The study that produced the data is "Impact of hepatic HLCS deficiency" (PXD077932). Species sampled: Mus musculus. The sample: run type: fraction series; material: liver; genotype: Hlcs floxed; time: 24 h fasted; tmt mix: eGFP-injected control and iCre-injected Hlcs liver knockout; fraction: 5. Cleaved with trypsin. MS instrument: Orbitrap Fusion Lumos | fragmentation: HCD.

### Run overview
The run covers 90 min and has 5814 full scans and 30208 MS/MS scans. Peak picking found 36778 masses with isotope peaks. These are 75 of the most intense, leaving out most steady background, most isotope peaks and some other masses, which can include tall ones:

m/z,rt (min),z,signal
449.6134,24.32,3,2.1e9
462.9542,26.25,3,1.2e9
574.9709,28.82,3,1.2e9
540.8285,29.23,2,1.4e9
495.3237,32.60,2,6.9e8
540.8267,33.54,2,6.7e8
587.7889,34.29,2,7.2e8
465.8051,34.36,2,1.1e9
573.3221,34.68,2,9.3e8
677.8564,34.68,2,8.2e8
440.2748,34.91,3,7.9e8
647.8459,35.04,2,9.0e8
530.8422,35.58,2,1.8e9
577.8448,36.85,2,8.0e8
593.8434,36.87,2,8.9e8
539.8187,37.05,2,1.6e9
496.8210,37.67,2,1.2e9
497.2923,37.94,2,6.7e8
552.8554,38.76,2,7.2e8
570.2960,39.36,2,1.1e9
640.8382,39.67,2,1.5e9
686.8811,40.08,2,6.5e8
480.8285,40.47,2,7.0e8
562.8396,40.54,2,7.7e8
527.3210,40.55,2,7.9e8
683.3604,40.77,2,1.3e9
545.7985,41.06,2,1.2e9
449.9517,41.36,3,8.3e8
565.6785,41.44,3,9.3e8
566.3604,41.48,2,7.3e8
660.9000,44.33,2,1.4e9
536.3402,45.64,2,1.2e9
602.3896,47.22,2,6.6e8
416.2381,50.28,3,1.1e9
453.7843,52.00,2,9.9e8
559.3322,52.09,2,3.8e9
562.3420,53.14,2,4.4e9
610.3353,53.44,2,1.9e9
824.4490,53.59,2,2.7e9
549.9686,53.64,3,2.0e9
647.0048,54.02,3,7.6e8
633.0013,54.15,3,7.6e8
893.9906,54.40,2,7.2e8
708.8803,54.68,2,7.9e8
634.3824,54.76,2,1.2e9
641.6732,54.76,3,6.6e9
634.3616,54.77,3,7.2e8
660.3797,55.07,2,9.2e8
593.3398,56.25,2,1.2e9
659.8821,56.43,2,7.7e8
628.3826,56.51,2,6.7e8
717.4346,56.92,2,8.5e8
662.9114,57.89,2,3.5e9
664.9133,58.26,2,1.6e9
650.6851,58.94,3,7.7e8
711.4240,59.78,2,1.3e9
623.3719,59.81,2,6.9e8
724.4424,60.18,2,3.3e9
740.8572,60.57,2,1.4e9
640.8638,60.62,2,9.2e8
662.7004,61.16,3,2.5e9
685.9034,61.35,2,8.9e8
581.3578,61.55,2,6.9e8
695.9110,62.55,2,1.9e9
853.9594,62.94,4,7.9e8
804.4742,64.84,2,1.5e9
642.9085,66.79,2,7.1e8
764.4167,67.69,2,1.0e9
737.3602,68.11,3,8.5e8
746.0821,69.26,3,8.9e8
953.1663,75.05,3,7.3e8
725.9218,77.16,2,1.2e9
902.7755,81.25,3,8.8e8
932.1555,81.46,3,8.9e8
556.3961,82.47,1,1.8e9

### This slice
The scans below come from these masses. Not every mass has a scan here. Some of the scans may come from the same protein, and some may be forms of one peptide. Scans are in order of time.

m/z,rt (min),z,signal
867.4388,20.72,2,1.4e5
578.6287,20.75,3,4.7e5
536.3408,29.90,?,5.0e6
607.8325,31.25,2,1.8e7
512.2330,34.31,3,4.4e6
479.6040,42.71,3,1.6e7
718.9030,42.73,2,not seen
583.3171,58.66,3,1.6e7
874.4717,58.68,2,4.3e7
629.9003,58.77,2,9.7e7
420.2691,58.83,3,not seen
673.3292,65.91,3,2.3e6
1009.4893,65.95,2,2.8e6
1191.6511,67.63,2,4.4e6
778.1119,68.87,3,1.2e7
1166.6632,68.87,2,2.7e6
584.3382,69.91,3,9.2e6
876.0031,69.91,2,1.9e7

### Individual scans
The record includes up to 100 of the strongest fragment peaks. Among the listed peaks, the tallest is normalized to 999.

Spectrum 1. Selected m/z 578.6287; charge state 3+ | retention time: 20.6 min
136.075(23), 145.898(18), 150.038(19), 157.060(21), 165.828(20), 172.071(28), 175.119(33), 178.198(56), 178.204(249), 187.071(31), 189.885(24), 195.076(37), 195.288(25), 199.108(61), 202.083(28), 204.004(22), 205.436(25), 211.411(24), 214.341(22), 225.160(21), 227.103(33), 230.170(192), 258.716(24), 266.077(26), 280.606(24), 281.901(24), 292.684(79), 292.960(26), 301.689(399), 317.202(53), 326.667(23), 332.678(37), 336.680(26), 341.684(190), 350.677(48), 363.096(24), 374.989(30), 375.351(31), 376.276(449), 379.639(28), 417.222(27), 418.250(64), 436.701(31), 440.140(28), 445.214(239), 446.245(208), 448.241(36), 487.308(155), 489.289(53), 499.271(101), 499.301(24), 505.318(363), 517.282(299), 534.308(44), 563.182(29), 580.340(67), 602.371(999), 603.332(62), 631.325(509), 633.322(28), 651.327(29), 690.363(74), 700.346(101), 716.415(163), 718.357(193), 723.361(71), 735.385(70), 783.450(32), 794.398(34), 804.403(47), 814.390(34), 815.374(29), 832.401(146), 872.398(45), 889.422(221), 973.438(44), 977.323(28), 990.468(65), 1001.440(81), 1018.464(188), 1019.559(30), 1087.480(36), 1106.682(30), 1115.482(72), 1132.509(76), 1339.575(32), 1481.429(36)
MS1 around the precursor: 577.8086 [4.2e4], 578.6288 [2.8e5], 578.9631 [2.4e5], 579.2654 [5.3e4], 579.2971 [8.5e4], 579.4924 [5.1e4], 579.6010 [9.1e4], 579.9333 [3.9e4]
Peak annotations: {"y1 +K(tmt)": 376.276, "y2 +E": 505.318, "y3 +P": 602.371, "y3++": 301.689, "y4 +N": 716.415, "b1 +(tmt)-S": 317.202, "b2 +E": 446.245, "b3 +A": 517.282, "b4 +N": 631.325, "b5 +S": 718.357, "b6 +N": 832.401, "b7 +G": 889.422, "b8 +E": 1018.464, "b9 +N": 1132.509, "y2-H2O": 487.308, "y3-H2O++": 292.684, "b3-H2O": 499.271, "b5-H2O": 700.346, "b6-H2O": 814.390, "b6-NH3": 815.374, "b7-NH3": 872.398, "b8-NH3": 1001.440, "b9-NH3": 1115.482, "a2": 418.250, "a3": 489.289, "a4": 603.332, "a5": 690.363, "a6": 804.403, "a8": 990.468, "NG internal": 172.071, "GE internal": 187.071, "PE-CO internal": 199.108, "NS internal": 202.083, "PE internal": 227.103, "tag ion": 230.170}
Peptide call: (tmt)-SEANSNGENPEK(tmt) [0.99]
From: G protein-regulated inducer of neurite outgrowth 3 (Gprin3, Q8BWS5)

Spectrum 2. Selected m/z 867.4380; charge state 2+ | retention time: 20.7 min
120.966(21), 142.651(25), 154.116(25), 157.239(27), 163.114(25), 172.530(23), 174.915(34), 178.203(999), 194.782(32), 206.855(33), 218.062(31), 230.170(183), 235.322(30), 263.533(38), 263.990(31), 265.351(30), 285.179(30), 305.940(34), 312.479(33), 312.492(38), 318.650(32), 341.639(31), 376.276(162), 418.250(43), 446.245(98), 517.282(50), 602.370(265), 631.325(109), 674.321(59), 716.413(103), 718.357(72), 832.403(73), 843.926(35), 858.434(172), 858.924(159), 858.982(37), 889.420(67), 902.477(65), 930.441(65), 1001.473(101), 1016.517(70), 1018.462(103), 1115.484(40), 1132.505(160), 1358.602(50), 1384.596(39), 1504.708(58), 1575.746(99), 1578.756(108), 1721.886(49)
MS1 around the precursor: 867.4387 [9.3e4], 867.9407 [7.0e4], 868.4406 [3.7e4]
Same neutral mass as scan 1, at another charge and at about the same time. Recurring here: that scan's b5, b6, b7, b8, b9, y1, y3 and y4.
Peak annotations: {"y1 +K(tmt)": 376.276, "y3 +PE": 602.370, "y4 +N": 716.413, "y6 +GE": 902.477, "y7 +N": 1016.517, "b2 +(tmt)-SE": 446.245, "b3 +A": 517.282, "b4 +N": 631.325, "b5 +S": 718.357, "b6 +N": 832.403, "b7 +G": 889.420, "b8 +E": 1018.462, "b9 +N": 1132.505, "b11 +PE": 1358.602, "b9-NH3": 1115.484, "a2": 418.250, "precursor-H2O++": 858.434, "precursor-NH3++": 858.924, "tag ion": 230.170}
Peptide call: (tmt)-SEANSNGENPEK(tmt) [0.99]
From: G protein-regulated inducer of neurite outgrowth 3 (Gprin3, Q8BWS5)

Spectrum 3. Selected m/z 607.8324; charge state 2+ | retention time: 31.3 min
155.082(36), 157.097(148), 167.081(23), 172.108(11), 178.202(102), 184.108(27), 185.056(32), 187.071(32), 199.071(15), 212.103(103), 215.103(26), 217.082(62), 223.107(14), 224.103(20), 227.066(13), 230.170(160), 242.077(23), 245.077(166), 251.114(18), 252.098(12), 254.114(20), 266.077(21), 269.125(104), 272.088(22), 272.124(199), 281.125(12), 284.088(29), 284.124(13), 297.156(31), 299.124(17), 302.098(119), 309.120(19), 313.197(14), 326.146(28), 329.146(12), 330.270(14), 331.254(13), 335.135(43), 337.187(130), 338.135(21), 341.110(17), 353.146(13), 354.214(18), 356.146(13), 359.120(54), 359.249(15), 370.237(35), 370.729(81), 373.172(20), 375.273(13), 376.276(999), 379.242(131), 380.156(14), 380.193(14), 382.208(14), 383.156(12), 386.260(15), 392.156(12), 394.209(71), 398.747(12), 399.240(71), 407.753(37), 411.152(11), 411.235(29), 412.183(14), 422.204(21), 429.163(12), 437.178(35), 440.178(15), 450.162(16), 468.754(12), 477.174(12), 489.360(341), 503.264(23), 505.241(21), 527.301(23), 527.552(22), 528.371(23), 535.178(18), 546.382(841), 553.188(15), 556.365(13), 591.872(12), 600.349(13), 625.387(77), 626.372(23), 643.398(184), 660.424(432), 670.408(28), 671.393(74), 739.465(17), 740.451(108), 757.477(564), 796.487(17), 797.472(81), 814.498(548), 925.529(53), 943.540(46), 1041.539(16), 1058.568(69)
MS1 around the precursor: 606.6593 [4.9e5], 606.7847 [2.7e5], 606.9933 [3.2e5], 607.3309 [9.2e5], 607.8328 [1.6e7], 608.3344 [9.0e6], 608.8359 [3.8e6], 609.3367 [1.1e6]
Peak annotations: {"y1 +K(tmt)": 376.276, "y2 +L": 489.360, "y3 +G": 546.382, "y4 +N": 660.424, "y5 +P": 757.477, "y5++": 379.242, "y6 +G": 814.498, "y6++": 407.753, "y7 +E": 943.540, "y8 +D": 1058.568, "b2 +GV": 157.097, "b3 +D": 272.124, "y1-NH3": 359.249, "y3-H2O": 528.371, "y4-NH3": 643.398, "y5-NH3": 740.451, "y5-NH3++": 370.729, "y6-NH3": 797.472, "y6-NH3++": 399.240, "y7-H2O": 925.529, "y8-NH3": 1041.539, "b3-H2O": 254.114, "b4-H2O": 383.156, "b5-H2O": 440.178, "GP internal": 155.082, "PN-CO internal": 184.108, "EG internal": 187.071, "PN internal": 212.103, "VD internal": 215.103, "DE-CO internal": 217.082, "DE-H2O internal": 227.066, "DE internal": 245.077, "GPN internal": 269.125, "DEG-H2O internal": 284.088, "EGP internal": 284.124, "DEG internal": 302.098, "GPNG internal": 326.146, "PNGL internal": 382.208, "tag ion": 230.170}
Peptide call: GVDEGPNGLK(tmt) [0.99]
From: Glycerol-3-phosphate dehydrogenase [NAD(+)], cytoplasmic (Gpd1, P13707)

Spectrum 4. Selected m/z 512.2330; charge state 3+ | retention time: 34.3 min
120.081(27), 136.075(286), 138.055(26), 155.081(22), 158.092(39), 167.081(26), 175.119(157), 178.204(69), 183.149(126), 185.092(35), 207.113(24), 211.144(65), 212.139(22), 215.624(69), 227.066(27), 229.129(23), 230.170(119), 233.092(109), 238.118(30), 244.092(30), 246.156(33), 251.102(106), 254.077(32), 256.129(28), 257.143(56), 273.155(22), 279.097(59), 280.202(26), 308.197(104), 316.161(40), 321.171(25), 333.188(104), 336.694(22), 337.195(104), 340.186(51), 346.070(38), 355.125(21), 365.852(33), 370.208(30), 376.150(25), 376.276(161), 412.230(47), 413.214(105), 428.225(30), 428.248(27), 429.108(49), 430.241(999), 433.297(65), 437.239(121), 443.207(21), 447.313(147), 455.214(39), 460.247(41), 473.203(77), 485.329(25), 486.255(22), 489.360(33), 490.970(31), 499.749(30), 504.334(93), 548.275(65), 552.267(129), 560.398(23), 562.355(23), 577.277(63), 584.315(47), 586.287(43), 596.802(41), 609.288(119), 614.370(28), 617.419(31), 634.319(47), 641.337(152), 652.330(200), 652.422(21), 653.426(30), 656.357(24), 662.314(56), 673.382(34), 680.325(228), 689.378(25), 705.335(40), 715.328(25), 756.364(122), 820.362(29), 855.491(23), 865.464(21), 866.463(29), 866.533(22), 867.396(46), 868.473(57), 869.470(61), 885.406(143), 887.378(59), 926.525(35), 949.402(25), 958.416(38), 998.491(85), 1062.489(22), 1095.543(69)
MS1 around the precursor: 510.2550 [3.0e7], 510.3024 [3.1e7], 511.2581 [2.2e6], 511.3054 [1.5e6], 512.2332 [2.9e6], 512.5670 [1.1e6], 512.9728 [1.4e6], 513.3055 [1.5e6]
Peak annotations: {"y1 +R": 175.119, "y2 +A": 246.156, "y3 +S": 333.188, "y4 +P": 430.241, "y4++": 215.624, "y5 +M(ox)": 577.277, "y7 +GA": 705.335, "y8 +D": 820.362, "y9 +E": 949.402, "y10 +L": 1062.489, "b2 +YD": 279.097, "b3 +P": 376.150, "b4 +P": 473.203, "b5 +L": 586.287, "b6 +E": 715.328, "b8 +DG": 887.378, "b9 +A": 958.416, "y1-NH3": 158.092, "y2-NH3": 229.129, "y3-NH3": 316.161, "y4-H2O": 412.230, "y4-NH3": 413.214, "y4-NH3++": 207.113, "y6-CH4SO": 584.315, "y7-CH4SO": 641.337, "y8-CH4SO": 756.364, "y9-CH4SO": 885.406, "y10-CH4SO": 998.491, "y11-CH4SO": 1095.543, "a2": 251.102, "PSA-H2O internal": 238.118, "DGA internal": 244.092, "PSA internal": 256.129, "PPL internal": 308.197, "PLE internal": 340.186, "PPLE internal": 437.239, "PLED internal": 455.214, "PPLED internal": 552.267, "PPLEDG internal": 609.288, "Imm-Y": 136.075}
Peptide call: YDPPLEDGAM(ox)PSAR [0.99]
From: Isoform 2 of F-actin-capping protein subunit beta (Capzb, P47757-2) (or a close relative)

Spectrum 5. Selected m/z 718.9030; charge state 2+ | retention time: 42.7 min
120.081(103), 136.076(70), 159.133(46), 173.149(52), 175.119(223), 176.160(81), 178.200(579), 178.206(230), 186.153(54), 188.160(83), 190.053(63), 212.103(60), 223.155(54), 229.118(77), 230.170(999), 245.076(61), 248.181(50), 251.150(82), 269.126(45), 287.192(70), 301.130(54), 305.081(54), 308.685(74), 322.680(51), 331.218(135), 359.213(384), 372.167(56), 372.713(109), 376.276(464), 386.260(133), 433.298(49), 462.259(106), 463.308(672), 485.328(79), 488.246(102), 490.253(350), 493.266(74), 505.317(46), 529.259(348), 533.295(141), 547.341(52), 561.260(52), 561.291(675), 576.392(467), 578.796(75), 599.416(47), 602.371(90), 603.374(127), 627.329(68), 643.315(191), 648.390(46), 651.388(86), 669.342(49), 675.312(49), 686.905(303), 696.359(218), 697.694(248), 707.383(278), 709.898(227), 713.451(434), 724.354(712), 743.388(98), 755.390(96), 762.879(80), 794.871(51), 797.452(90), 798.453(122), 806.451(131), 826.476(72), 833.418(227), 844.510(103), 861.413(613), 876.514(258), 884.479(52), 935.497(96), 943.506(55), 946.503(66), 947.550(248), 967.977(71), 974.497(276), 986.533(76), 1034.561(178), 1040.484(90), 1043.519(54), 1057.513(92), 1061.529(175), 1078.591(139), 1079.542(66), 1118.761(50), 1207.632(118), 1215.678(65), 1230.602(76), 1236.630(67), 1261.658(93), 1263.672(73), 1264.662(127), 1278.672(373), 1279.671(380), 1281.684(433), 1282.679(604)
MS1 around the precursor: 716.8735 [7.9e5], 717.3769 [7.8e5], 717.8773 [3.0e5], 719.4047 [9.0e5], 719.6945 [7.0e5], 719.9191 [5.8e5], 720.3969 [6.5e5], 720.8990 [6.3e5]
Peak annotations: {"y1 +K(tmt)": 376.276, "y2 +S": 463.308, "y3 +L": 576.392, "y4 +H": 713.451, "y5 +Y": 876.514, "y6 +A": 947.550, "y7 +M": 1078.591, "b1 +(tmt)-E": 359.213, "b2 +M": 490.253, "b3 +A": 561.291, "b4 +Y": 724.354, "b5 +H": 861.413, "b6 +L": 974.497, "b7 +S": 1061.529, "b7-H2O": 1043.519, "a1": 331.218, "a2": 462.259, "a3": 533.295, "a4": 696.359, "a5": 833.418, "a6": 946.503, "precursor-H2O++": 709.898, "AYH internal": 372.167, "Imm-Y": 136.076, "tag ion": 230.170}
Peptide call: (tmt)-EMAYHLSK(tmt) [0.99]
From: 11-beta-hydroxysteroid dehydrogenase 1 (Hsd11b1, P50172)

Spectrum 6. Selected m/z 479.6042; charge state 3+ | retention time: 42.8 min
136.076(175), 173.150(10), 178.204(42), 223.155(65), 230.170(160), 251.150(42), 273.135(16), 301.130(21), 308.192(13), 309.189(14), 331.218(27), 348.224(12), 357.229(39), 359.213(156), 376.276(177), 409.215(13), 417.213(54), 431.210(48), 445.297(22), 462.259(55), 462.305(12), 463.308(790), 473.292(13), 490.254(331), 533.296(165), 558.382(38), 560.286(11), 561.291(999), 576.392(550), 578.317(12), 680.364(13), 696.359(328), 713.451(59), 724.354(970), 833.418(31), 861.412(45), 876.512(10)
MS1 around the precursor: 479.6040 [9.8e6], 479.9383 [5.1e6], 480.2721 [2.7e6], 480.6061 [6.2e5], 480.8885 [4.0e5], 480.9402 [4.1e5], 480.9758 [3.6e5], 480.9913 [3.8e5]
Same neutral mass as scan 5, at another charge and at about the same time. Shared peaks include scan 5's b3, b4, b5, y1, y2, y3, y4 and y5.
Peak annotations: {"y1 +K(tmt)": 376.276, "y2 +S": 463.308, "y3 +L": 576.392, "y4 +H": 713.451, "y4++": 357.229, "y5 +Y": 876.512, "b1 +(tmt)-E": 359.213, "b2 +M": 490.254, "b3 +A": 561.291, "b4 +Y": 724.354, "b5 +H": 861.412, "b5++": 431.210, "y2-H2O": 445.297, "y2-H2O++": 223.155, "y3-H2O": 558.382, "y4-H2O++": 348.224, "a1": 331.218, "a2": 462.259, "a3": 533.296, "a4": 696.359, "a5": 833.418, "HL internal": 251.150, "YH-CO internal": 273.135, "YH internal": 301.130, "Imm-Y": 136.076, "tag ion": 230.170}
Peptide call: (tmt)-EMAYHLSK(tmt) [0.99]
From: 11-beta-hydroxysteroid dehydrogenase 1 (Hsd11b1, P50172)

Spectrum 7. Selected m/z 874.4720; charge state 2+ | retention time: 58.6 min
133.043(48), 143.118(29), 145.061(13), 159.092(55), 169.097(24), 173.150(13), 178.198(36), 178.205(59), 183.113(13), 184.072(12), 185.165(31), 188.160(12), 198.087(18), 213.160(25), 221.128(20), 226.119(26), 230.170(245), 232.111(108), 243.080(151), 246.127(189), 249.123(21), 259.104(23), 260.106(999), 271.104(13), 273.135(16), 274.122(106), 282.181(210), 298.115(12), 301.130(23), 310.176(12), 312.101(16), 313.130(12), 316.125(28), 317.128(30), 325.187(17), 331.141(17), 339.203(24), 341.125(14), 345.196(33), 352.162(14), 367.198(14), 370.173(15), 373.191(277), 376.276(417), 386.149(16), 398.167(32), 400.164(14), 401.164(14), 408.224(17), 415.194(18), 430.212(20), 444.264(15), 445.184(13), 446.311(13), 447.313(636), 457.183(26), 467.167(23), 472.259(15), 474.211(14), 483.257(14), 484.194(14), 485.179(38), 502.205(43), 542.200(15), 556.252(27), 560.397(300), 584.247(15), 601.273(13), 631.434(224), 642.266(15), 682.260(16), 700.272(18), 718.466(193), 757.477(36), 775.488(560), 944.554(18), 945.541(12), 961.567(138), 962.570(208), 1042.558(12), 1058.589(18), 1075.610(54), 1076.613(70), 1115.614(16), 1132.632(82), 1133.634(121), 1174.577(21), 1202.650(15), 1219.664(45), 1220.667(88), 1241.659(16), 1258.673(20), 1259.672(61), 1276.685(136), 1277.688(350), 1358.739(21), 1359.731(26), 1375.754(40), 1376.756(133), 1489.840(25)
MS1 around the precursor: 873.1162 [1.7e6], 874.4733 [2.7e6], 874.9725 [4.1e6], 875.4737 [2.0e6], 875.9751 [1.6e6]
Peak annotations: {"y1 +K(tmt)": 376.276, "y2 +A": 447.313, "y3 +I": 560.397, "y4 +A": 631.434, "y5 +S": 718.466, "y6 +G": 775.488, "y7 +W": 961.567, "y8 +N": 1075.610, "y9 +G": 1132.632, "y10 +S": 1219.664, "y11 +G": 1276.685, "y12 +V": 1375.754, "b2 +VC(cam)": 260.106, "b3 +I": 373.191, "b4 +V": 472.259, "y6-H2O": 757.477, "y8-NH3": 1058.589, "y9-NH3": 1115.614, "y11-H2O": 1258.673, "y12-NH3": 1358.739, "a2": 232.111, "a3": 345.196, "a4": 444.264, "GS internal": 145.061, "IV-CO internal": 185.165, "IV internal": 213.160, "C(cam)I-CO internal": 246.127, "SGN internal": 259.104, "NW-CO internal": 273.135, "C(cam)I internal": 274.122, "NW internal": 301.130, "WGS-H2O internal": 313.130, "GSGN internal": 316.125, "WGS internal": 331.141, "C(cam)IVG internal": 430.212, "SGNW internal": 445.184, "Imm-C(cam)": 133.043, "Imm-W": 159.092, "tag ion": 230.170, "y8 isotope": 1076.613, "y12-NH3 isotope": 1359.731}
Peptide call: VC(cam)IVGSGNWGSAIAK(tmt) [0.99]
From: Glycerol-3-phosphate dehydrogenase [NAD(+)], cytoplasmic (Gpd1, P13707)

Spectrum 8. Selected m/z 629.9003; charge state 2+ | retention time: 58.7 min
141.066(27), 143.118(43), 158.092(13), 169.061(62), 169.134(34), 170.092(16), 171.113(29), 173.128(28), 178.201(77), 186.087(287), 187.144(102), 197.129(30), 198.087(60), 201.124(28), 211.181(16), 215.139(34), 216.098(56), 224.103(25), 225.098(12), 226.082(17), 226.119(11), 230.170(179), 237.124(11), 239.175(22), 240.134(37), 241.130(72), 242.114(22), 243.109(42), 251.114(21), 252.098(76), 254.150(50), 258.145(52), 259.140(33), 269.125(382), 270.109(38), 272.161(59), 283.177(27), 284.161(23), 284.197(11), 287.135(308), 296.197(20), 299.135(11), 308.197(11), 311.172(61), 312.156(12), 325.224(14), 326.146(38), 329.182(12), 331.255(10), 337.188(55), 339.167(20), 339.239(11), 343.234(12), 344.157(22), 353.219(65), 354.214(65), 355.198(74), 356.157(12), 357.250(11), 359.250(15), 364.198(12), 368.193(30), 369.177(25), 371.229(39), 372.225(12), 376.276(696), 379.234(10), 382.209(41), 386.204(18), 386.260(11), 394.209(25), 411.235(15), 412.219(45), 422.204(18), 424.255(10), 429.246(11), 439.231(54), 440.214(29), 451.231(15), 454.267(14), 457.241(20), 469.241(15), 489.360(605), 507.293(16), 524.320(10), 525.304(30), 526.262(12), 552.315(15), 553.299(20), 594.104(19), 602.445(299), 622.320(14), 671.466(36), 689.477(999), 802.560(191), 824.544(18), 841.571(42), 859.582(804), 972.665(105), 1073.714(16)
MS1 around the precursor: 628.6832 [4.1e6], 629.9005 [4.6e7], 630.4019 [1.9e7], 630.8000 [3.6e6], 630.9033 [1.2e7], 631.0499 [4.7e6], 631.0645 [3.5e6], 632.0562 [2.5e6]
Peak annotations: {"y1 +K(tmt)": 376.276, "y2 +I": 489.360, "y3 +L": 602.445, "y4 +S": 689.477, "y5 +I": 802.560, "y6 +G": 859.582, "y7 +I": 972.665, "y8 +T": 1073.714, "b2 +AN": 186.087, "b3 +T": 287.135, "b5 +IG": 457.241, "y1-NH3": 359.250, "y4-H2O": 671.466, "y6-H2O": 841.571, "b2-NH3": 169.061, "b3-H2O": 269.125, "b3-NH3": 270.109, "b4-H2O": 382.209, "b5-H2O": 439.231, "b5-NH3": 440.214, "b6-H2O": 552.315, "b6-NH3": 553.299, "a2": 158.092, "a3": 259.140, "a5": 429.246, "IG-CO internal": 143.118, "IG internal": 171.113, "IS-CO internal": 173.128, "TI-CO internal": 187.144, "TI-H2O internal": 197.129, "NT-H2O internal": 198.087, "IS internal": 201.124, "TI internal": 215.139, "NT internal": 216.098, "GIS-H2O internal": 240.134, "TIG-H2O internal": 254.150, "GIS internal": 258.145, "TIG internal": 272.161, "IGI internal": 284.197, "NTI-H2O internal": 311.172, "NTI internal": 329.182, "IGIS internal": 371.229, "NTIG internal": 386.204, "tag ion": 230.170}
Peptide call: ANTIGISLIK(tmt) [0.99]
From: Glycerol-3-phosphate dehydrogenase [NAD(+)], cytoplasmic (Gpd1, P13707)

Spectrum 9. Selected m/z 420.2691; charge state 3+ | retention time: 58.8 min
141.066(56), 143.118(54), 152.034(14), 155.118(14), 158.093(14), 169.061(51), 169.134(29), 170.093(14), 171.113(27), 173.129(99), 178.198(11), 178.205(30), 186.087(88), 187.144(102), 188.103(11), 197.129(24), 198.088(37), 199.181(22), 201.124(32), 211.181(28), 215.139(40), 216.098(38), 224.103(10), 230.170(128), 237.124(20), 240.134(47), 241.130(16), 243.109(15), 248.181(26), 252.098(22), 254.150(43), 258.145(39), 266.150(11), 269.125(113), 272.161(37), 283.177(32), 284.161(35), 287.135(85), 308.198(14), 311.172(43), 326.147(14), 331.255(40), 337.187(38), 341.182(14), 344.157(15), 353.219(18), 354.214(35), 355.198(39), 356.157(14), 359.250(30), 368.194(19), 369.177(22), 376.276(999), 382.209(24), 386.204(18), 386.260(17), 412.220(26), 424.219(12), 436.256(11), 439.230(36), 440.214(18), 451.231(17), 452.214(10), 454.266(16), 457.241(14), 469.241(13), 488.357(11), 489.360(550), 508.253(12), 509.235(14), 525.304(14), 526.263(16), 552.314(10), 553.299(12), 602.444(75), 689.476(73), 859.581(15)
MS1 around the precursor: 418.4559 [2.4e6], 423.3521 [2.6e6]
The same neutral mass as scan 8, in a different charge state and at about the same time. Shared peaks include scan 8's b2, b3, b5, y1, y2, y3, y4 and y6.
Peak annotations: {"y1 +K(tmt)": 376.276, "y2 +I": 489.360, "y3 +L": 602.444, "y4 +S": 689.476, "y6 +GI": 859.581, "b2 +AN": 186.087, "b3 +T": 287.135, "b5 +IG": 457.241, "y1-NH3": 359.250, "b2-NH3": 169.061, "b3-H2O": 269.125, "b4-H2O": 382.209, "b5-H2O": 439.230, "b5-NH3": 440.214, "b6-H2O": 552.314, "b6-NH3": 553.299, "a2": 158.093, "IG-CO internal": 143.118, "IG internal": 171.113, "IS-CO internal": 173.129, "TI-CO internal": 187.144, "NT-CO internal": 188.103, "TI-H2O internal": 197.129, "NT-H2O internal": 198.088, "IS internal": 201.124, "TI internal": 215.139, "NT internal": 216.098, "GIS-H2O internal": 240.134, "TIG-H2O internal": 254.150, "GIS internal": 258.145, "TIG internal": 272.161, "NTIG internal": 386.204, "tag ion": 230.170}
Peptide call: ANTIGISLIK(tmt) [0.99]
From: Glycerol-3-phosphate dehydrogenase [NAD(+)], cytoplasmic (Gpd1, P13707)

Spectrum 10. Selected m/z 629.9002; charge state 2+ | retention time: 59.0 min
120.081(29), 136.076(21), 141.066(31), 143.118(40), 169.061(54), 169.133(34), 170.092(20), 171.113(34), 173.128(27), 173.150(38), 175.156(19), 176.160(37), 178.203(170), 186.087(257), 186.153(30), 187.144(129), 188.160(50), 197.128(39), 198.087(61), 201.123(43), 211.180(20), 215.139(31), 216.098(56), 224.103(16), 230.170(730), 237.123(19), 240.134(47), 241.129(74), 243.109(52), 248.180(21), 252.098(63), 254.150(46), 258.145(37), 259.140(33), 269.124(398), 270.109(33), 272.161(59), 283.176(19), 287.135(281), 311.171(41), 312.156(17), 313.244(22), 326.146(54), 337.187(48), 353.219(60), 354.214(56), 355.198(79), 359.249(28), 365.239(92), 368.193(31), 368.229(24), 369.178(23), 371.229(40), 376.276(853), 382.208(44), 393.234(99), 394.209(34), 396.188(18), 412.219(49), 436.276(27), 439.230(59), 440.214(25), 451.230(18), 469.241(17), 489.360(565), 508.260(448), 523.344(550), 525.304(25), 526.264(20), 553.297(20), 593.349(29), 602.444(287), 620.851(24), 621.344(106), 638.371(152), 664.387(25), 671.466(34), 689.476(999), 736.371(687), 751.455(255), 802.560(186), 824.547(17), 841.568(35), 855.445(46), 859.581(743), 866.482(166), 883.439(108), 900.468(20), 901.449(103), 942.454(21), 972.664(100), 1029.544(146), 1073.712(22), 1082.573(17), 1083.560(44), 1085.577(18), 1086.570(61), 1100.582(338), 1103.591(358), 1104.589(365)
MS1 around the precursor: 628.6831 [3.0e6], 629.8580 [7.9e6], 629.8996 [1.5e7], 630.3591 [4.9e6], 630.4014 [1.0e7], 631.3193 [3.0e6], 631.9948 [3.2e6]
The same precursor as scan 8 and at about the same time. Recurring here: scan 8's y1, y2, y3, y4, y5, y6, y7 and y8.
Peak annotations: {"y1 +K(tmt)": 376.276, "y2 +I": 489.360, "y3 +L": 602.444, "y4 +S": 689.476, "y5 +I": 802.560, "y6 +G": 859.581, "y7 +I": 972.664, "y8 +T": 1073.712, "b2 +AN": 186.087, "b3 +T": 287.135, "y1-NH3": 359.249, "y4-H2O": 671.466, "y6-H2O": 841.568, "b2-NH3": 169.061, "b3-H2O": 269.124, "b3-NH3": 270.109, "b4-H2O": 382.208, "b5-H2O": 439.230, "b5-NH3": 440.214, "b6-NH3": 553.297, "a3": 259.140, "IG-CO internal": 143.118, "IG internal": 171.113, "IS-CO internal": 173.128, "TI-CO internal": 187.144, "TI-H2O internal": 197.128, "NT-H2O internal": 198.087, "IS internal": 201.123, "TI internal": 215.139, "NT internal": 216.098, "GIS-H2O internal": 240.134, "TIG-H2O internal": 254.150, "GIS internal": 258.145, "TIG internal": 272.161, "IGIS internal": 371.229, "tag ion": 230.170}
Peptide call: ANTIGISLIK(tmt) [0.99]
From: Glycerol-3-phosphate dehydrogenase [NAD(+)], cytoplasmic (Gpd1, P13707)

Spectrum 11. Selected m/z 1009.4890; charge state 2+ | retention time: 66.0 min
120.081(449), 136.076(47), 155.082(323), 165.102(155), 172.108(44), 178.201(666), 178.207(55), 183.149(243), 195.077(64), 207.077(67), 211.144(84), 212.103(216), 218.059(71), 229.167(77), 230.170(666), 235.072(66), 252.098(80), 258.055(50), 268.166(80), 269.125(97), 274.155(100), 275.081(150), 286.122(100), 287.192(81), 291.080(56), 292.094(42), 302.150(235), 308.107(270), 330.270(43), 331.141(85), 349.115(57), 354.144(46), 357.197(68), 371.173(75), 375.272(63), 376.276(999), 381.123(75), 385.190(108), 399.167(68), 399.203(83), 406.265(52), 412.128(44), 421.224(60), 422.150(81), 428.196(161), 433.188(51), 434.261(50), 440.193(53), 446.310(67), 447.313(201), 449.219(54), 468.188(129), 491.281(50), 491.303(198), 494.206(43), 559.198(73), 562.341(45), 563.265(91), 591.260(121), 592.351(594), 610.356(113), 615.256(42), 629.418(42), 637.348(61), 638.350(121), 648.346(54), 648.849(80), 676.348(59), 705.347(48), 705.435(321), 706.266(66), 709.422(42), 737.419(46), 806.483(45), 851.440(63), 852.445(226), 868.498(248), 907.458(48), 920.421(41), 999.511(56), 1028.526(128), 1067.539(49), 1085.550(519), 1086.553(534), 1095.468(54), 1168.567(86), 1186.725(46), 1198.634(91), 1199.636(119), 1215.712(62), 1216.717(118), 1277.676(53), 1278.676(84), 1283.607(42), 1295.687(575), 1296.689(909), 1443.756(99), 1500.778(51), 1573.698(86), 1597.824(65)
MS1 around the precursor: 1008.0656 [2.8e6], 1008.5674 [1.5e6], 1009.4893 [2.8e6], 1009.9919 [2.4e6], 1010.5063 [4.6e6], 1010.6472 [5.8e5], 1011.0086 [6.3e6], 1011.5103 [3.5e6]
Peak annotations: {"y1 +K(tmt)": 376.276, "y2 +D": 491.303, "y3 +T": 592.351, "y4 +I": 705.435, "y5 +Y": 868.498, "y6 +C(cam)": 1028.526, "y7 +G": 1085.550, "y8 +I": 1198.634, "y9 +P": 1295.687, "y9++": 648.346, "b2 +FC(cam)": 308.107, "b3 +N": 422.150, "y7-H2O": 1067.539, "y9-H2O": 1277.676, "b5-NH3": 559.198, "b6-NH3": 706.266, "PIG internal": 268.166, "NPG internal": 269.125, "PGF internal": 302.150, "IGC(cam) internal": 331.141, "GC(cam)Y internal": 381.123, "PGFP internal": 399.203, "PIGC(cam) internal": 428.196, "IGC(cam)Y internal": 494.206, "PIGC(cam)Y internal": 591.260, "Imm-F": 120.081, "Imm-Y": 136.076, "tag ion": 230.170, "y9++ isotope": 648.849, "y7 isotope": 1086.553, "y8 isotope": 1199.636, "y9 isotope": 1296.689}
Peptide call: FC(cam)NPGFPIGC(cam)YITDK(tmt) [0.99]
From: Transmembrane 9 superfamily member 2 (Tm9sf2, P58021)

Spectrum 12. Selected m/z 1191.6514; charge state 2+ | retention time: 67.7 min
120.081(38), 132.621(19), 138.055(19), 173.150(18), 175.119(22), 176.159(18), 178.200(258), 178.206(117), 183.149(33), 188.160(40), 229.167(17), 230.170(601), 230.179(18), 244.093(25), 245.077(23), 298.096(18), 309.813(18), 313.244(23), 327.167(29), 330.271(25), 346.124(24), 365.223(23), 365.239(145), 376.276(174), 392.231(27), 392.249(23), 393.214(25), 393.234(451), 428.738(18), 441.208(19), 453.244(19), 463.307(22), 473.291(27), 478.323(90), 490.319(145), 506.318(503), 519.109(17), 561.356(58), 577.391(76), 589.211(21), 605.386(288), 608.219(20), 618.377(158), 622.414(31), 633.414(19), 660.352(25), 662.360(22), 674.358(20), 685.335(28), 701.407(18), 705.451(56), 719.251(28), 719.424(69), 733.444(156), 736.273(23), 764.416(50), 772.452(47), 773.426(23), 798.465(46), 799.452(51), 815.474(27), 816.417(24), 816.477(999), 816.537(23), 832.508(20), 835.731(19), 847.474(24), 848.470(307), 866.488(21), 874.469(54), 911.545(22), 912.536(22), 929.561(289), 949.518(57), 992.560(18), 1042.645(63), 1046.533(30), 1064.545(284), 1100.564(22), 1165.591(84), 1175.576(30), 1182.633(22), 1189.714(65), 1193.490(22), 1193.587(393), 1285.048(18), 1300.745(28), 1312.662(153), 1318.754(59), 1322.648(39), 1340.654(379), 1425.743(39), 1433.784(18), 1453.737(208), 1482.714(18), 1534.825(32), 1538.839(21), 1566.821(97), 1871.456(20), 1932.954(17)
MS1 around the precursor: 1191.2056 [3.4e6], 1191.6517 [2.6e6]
Peak annotations: {"y1 +K(tmt)": 376.276, "y2 +N": 490.319, "y3 +A": 561.356, "y4 +G": 618.377, "y5 +T": 719.424, "y6 +P": 816.477, "y7 +L": 929.561, "y8 +I": 1042.645, "y9 +F": 1189.714, "y10 +E": 1318.754, "y11 +D": 1433.784, "y12 +T": 1534.825, "b1 +(tmt)-Y": 393.234, "b2 +L": 506.318, "b3 +V": 605.386, "b4 +Q": 733.444, "b5 +D": 848.470, "b6 +T": 949.518, "b7 +D": 1064.545, "b8 +E": 1193.587, "b9 +F": 1340.654, "b10 +I": 1453.737, "b11 +L": 1566.821, "y2-NH3": 473.291, "y5-H2O": 701.407, "y6-H2O": 798.465, "y6-NH3": 799.452, "y7-H2O": 911.545, "y7-NH3": 912.536, "y10-H2O": 1300.745, "b7-H2O": 1046.533, "b8-H2O": 1175.576, "b9-H2O": 1322.648, "a1": 365.239, "a2": 478.323, "a3": 577.391, "a4": 705.451, "a8": 1165.591, "a9": 1312.662, "a10": 1425.743, "a11": 1538.839, "QD internal": 244.093, "DE internal": 245.077, "PTGA internal": 327.167, "TDE internal": 346.124, "PTGAN internal": 441.208, "Imm-F": 120.081, "tag ion": 230.170}
Peptide call: (tmt)-YLVQDTDEFILPTGANK(tmt) [0.99]
From: Mitochondrial import inner membrane translocase subunit Tim23 (Timm23, Q9WTQ8)

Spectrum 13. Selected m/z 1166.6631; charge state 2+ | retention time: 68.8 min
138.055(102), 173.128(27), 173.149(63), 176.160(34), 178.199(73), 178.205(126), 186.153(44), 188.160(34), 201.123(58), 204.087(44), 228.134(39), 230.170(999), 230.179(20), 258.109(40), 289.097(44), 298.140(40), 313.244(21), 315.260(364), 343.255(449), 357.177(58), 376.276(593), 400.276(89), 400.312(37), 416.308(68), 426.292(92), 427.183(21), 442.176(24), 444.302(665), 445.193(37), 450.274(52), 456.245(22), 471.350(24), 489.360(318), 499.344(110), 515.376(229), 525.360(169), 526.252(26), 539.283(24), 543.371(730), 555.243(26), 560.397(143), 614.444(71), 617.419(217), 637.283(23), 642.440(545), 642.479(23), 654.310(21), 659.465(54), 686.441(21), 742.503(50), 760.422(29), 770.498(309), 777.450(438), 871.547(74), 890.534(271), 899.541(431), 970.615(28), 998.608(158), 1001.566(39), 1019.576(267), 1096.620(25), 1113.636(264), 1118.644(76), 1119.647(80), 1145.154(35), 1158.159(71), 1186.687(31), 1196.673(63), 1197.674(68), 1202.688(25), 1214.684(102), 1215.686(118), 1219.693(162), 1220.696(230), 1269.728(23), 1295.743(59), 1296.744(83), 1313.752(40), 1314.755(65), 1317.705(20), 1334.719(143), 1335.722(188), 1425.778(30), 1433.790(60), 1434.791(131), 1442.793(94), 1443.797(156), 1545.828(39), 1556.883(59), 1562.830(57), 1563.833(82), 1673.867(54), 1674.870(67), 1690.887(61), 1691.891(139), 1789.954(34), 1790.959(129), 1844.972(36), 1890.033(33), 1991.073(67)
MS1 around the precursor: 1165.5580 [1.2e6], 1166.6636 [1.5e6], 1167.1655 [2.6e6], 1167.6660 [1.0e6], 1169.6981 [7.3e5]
Peak annotations: {"y1 +K(tmt)": 376.276, "y2 +L": 489.360, "y3 +A": 560.397, "y4 +G": 617.419, "y5 +C(cam)": 777.450, "y6 +I": 890.534, "y7 +E": 1019.576, "y8 +V": 1118.644, "y9 +T": 1219.693, "y10 +D": 1334.719, "y11 +V": 1433.790, "y12 +E": 1562.830, "y13 +Q": 1690.887, "y14 +V": 1789.954, "b1 +(tmt)-I": 343.255, "b2 +T": 444.302, "b3 +V": 543.371, "b4 +V": 642.440, "b5 +Q": 770.498, "b6 +E": 899.541, "b7 +V": 998.608, "b8 +D": 1113.636, "b9 +T": 1214.684, "b10 +V": 1313.752, "b11 +E": 1442.793, "y2-H2O": 471.350, "y5-NH3": 760.422, "y7-H2O": 1001.566, "y10-NH3": 1317.705, "y13-NH3": 1673.867, "b2-H2O": 426.292, "b3-H2O": 525.360, "b9-H2O": 1196.673, "b10-H2O": 1295.743, "b11-NH3": 1425.778, "a1": 315.260, "a2": 416.308, "a3": 515.376, "a4": 614.444, "a5": 742.503, "a6": 871.547, "a7": 970.615, "a9": 1186.687, "precursor-NH3++": 1158.159, "TV-CO internal": 173.128, "TV internal": 201.123, "VQ internal": 228.134, "QE internal": 258.109, "C(cam)GA internal": 289.097, "VQE internal": 357.177, "EVDT internal": 445.193, "VVQE internal": 456.245, "tag ion": 230.170, "y8 isotope": 1119.647, "b9-H2O isotope": 1197.674, "b9 isotope": 1215.686, "y9 isotope": 1220.696, "b10-H2O isotope": 1296.744, "y10 isotope": 1335.722, "b11 isotope": 1443.797, "y12 isotope": 1563.833, "y13-NH3 isotope": 1674.870}
Peptide call: (tmt)-ITVVQEVDTVEIC(cam)GALK(tmt) [0.99]
From: Glycerol-3-phosphate dehydrogenase [NAD(+)], cytoplasmic (Gpd1, P13707)

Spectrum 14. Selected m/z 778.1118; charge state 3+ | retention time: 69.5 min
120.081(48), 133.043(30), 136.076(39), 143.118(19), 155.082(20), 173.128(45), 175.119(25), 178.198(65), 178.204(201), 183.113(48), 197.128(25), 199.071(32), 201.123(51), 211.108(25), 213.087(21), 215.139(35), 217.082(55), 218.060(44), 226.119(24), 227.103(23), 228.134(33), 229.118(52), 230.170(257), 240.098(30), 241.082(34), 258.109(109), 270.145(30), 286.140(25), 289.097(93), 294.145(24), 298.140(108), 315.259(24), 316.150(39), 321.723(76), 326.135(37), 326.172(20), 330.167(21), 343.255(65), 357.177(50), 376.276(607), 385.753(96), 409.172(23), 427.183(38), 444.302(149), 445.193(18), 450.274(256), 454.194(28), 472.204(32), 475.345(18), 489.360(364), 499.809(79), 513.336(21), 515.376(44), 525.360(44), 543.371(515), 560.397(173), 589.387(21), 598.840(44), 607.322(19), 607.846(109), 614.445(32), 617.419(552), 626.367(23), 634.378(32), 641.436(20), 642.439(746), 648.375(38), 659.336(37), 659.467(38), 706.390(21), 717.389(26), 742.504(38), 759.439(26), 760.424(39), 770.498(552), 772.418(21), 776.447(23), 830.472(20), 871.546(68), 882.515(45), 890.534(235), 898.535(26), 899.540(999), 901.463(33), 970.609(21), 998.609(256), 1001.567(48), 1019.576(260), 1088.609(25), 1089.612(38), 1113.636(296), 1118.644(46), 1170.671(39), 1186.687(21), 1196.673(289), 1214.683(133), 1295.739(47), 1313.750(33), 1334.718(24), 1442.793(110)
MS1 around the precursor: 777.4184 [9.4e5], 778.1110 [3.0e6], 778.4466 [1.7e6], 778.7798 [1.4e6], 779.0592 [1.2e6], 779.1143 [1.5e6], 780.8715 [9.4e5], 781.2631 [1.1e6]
The same neutral mass as scan 13, at another charge. Recurring here: that scan's y1, y2, y3, y4, y6, y7, y8 and y10.
Peak annotations: {"y1 +K(tmt)": 376.276, "y2 +L": 489.360, "y3 +A": 560.397, "y4 +G": 617.419, "y6 +IC(cam)": 890.534, "y7 +E": 1019.576, "y8 +V": 1118.644, "y10 +DT": 1334.718, "b1 +(tmt)-I": 343.255, "b2 +T": 444.302, "b3 +V": 543.371, "b4 +V": 642.439, "b5 +Q": 770.498, "b6 +E": 899.540, "b7 +V": 998.609, "b8 +D": 1113.636, "b9 +T": 1214.683, "b10 +V": 1313.750, "b11 +E": 1442.793, "y5-NH3": 760.424, "y7-H2O": 1001.567, "b3-H2O": 525.360, "b6-NH3": 882.515, "b9-H2O": 1196.673, "b10-H2O": 1295.739, "a1": 315.259, "a3": 515.376, "a4": 614.445, "a5": 742.504, "a6": 871.546, "a7": 970.609, "a9": 1186.687, "TV-CO internal": 173.128, "TV-H2O internal": 183.113, "DT-H2O internal": 199.071, "TV internal": 201.123, "EV-H2O internal": 211.108, "DT internal": 217.082, "C(cam)G internal": 218.060, "VQ internal": 228.134, "EV internal": 229.118, "QE-H2O internal": 240.098, "QE internal": 258.109, "C(cam)GA internal": 289.097, "VDT-H2O internal": 298.140, "VDT internal": 316.150, "TVE internal": 330.167, "VQE internal": 357.177, "EVDT internal": 445.193, "QEVD internal": 472.204, "Imm-C(cam)": 133.043, "tag ion": 230.170}
Peptide call: (tmt)-ITVVQEVDTVEIC(cam)GALK(tmt) [0.99]
From: Glycerol-3-phosphate dehydrogenase [NAD(+)], cytoplasmic (Gpd1, P13707)

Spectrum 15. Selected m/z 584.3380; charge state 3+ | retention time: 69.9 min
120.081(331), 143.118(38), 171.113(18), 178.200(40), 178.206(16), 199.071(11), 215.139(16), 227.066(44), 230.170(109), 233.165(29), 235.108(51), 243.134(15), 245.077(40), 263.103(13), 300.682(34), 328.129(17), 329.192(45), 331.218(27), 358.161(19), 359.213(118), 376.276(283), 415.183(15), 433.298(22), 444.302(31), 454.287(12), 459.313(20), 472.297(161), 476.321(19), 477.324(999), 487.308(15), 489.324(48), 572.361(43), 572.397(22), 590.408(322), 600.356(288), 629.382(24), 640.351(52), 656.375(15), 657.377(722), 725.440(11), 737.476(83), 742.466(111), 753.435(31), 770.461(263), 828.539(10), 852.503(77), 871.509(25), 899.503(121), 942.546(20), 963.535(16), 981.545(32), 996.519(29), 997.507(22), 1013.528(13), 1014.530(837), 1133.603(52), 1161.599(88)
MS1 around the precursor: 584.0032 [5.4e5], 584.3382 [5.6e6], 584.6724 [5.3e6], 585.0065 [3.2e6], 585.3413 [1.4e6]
Peak annotations: {"y1 +K(tmt)": 376.276, "y2 +T": 477.324, "y3 +I": 590.408, "y4 +F": 737.476, "y5 +D": 852.503, "y6 +E": 981.545, "b1 +(tmt)-E": 359.213, "b2 +L": 472.297, "b3 +Q": 600.356, "b4 +G": 657.377, "b5 +L": 770.461, "b6 +E": 899.503, "b7 +D": 1014.530, "b8 +F": 1161.599, "y2-H2O": 459.313, "y3-H2O": 572.397, "y6-H2O": 963.535, "b2-H2O": 454.287, "b5-NH3": 753.435, "b7-H2O": 996.519, "b7-NH3": 997.507, "a1": 331.218, "a2": 444.302, "a3": 572.361, "a4": 629.382, "a5": 742.466, "a6": 871.509, "a8": 1133.603, "GL-CO internal": 143.118, "GL internal": 171.113, "IT internal": 215.139, "ED-H2O internal": 227.066, "DF-CO internal": 235.108, "LE internal": 243.134, "ED internal": 245.077, "DF internal": 263.103, "LED internal": 358.161, "GLED internal": 415.183, "Imm-F": 120.081, "tag ion": 230.170}
Peptide call: (tmt)-ELQGLEDFITK(tmt) [0.99]
From: Cytochrome P450 2A4 (Cyp2a4, P15392) (or a close relative)

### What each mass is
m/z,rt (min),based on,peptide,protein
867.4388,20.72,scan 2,(tmt)-SEANSNGENPEK(tmt),Gprin3
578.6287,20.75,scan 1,(tmt)-SEANSNGENPEK(tmt),Gprin3
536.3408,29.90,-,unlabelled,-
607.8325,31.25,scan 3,GVDEGPNGLK(tmt),Gpd1
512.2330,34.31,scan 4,YDPPLEDGAM(ox)PSAR,Capzb (or a close relative)
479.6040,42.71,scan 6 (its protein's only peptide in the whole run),(tmt)-EMAYHLSK(tmt),Hsd11b1 (rests on one peptide)
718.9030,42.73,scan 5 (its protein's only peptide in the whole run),(tmt)-EMAYHLSK(tmt),Hsd11b1 (rests on one peptide)
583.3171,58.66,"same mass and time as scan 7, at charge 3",VC(cam)IVGSGNWGSAIAK(tmt),Gpd1
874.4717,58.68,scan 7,VC(cam)IVGSGNWGSAIAK(tmt),Gpd1
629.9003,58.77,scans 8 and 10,ANTIGISLIK(tmt),Gpd1
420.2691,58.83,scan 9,ANTIGISLIK(tmt),Gpd1
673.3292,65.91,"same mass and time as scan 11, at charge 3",FC(cam)NPGFPIGC(cam)YITDK(tmt),Tm9sf2
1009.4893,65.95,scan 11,FC(cam)NPGFPIGC(cam)YITDK(tmt),Tm9sf2
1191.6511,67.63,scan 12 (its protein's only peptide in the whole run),(tmt)-YLVQDTDEFILPTGANK(tmt),Timm23 (rests on one peptide)
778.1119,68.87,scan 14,(tmt)-ITVVQEVDTVEIC(cam)GALK(tmt),Gpd1
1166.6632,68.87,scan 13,(tmt)-ITVVQEVDTVEIC(cam)GALK(tmt),Gpd1
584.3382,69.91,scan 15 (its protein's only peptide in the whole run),(tmt)-ELQGLEDFITK(tmt),Cyp2a4 (or a close relative) (rests on one peptide)
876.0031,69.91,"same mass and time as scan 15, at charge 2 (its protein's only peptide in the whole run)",(tmt)-ELQGLEDFITK(tmt),Cyp2a4 (or a close relative) (rests on one peptide)

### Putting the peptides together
- Scans 3, 7, 8, 9, 10, 13 and 14: 4 peptides of Glycerol-3-phosphate dehydrogenase [NAD(+)], cytoplasmic (Gpd1, P13707). These scans cover residues 6-20, 111-130 and 188-204 of its 349 residues.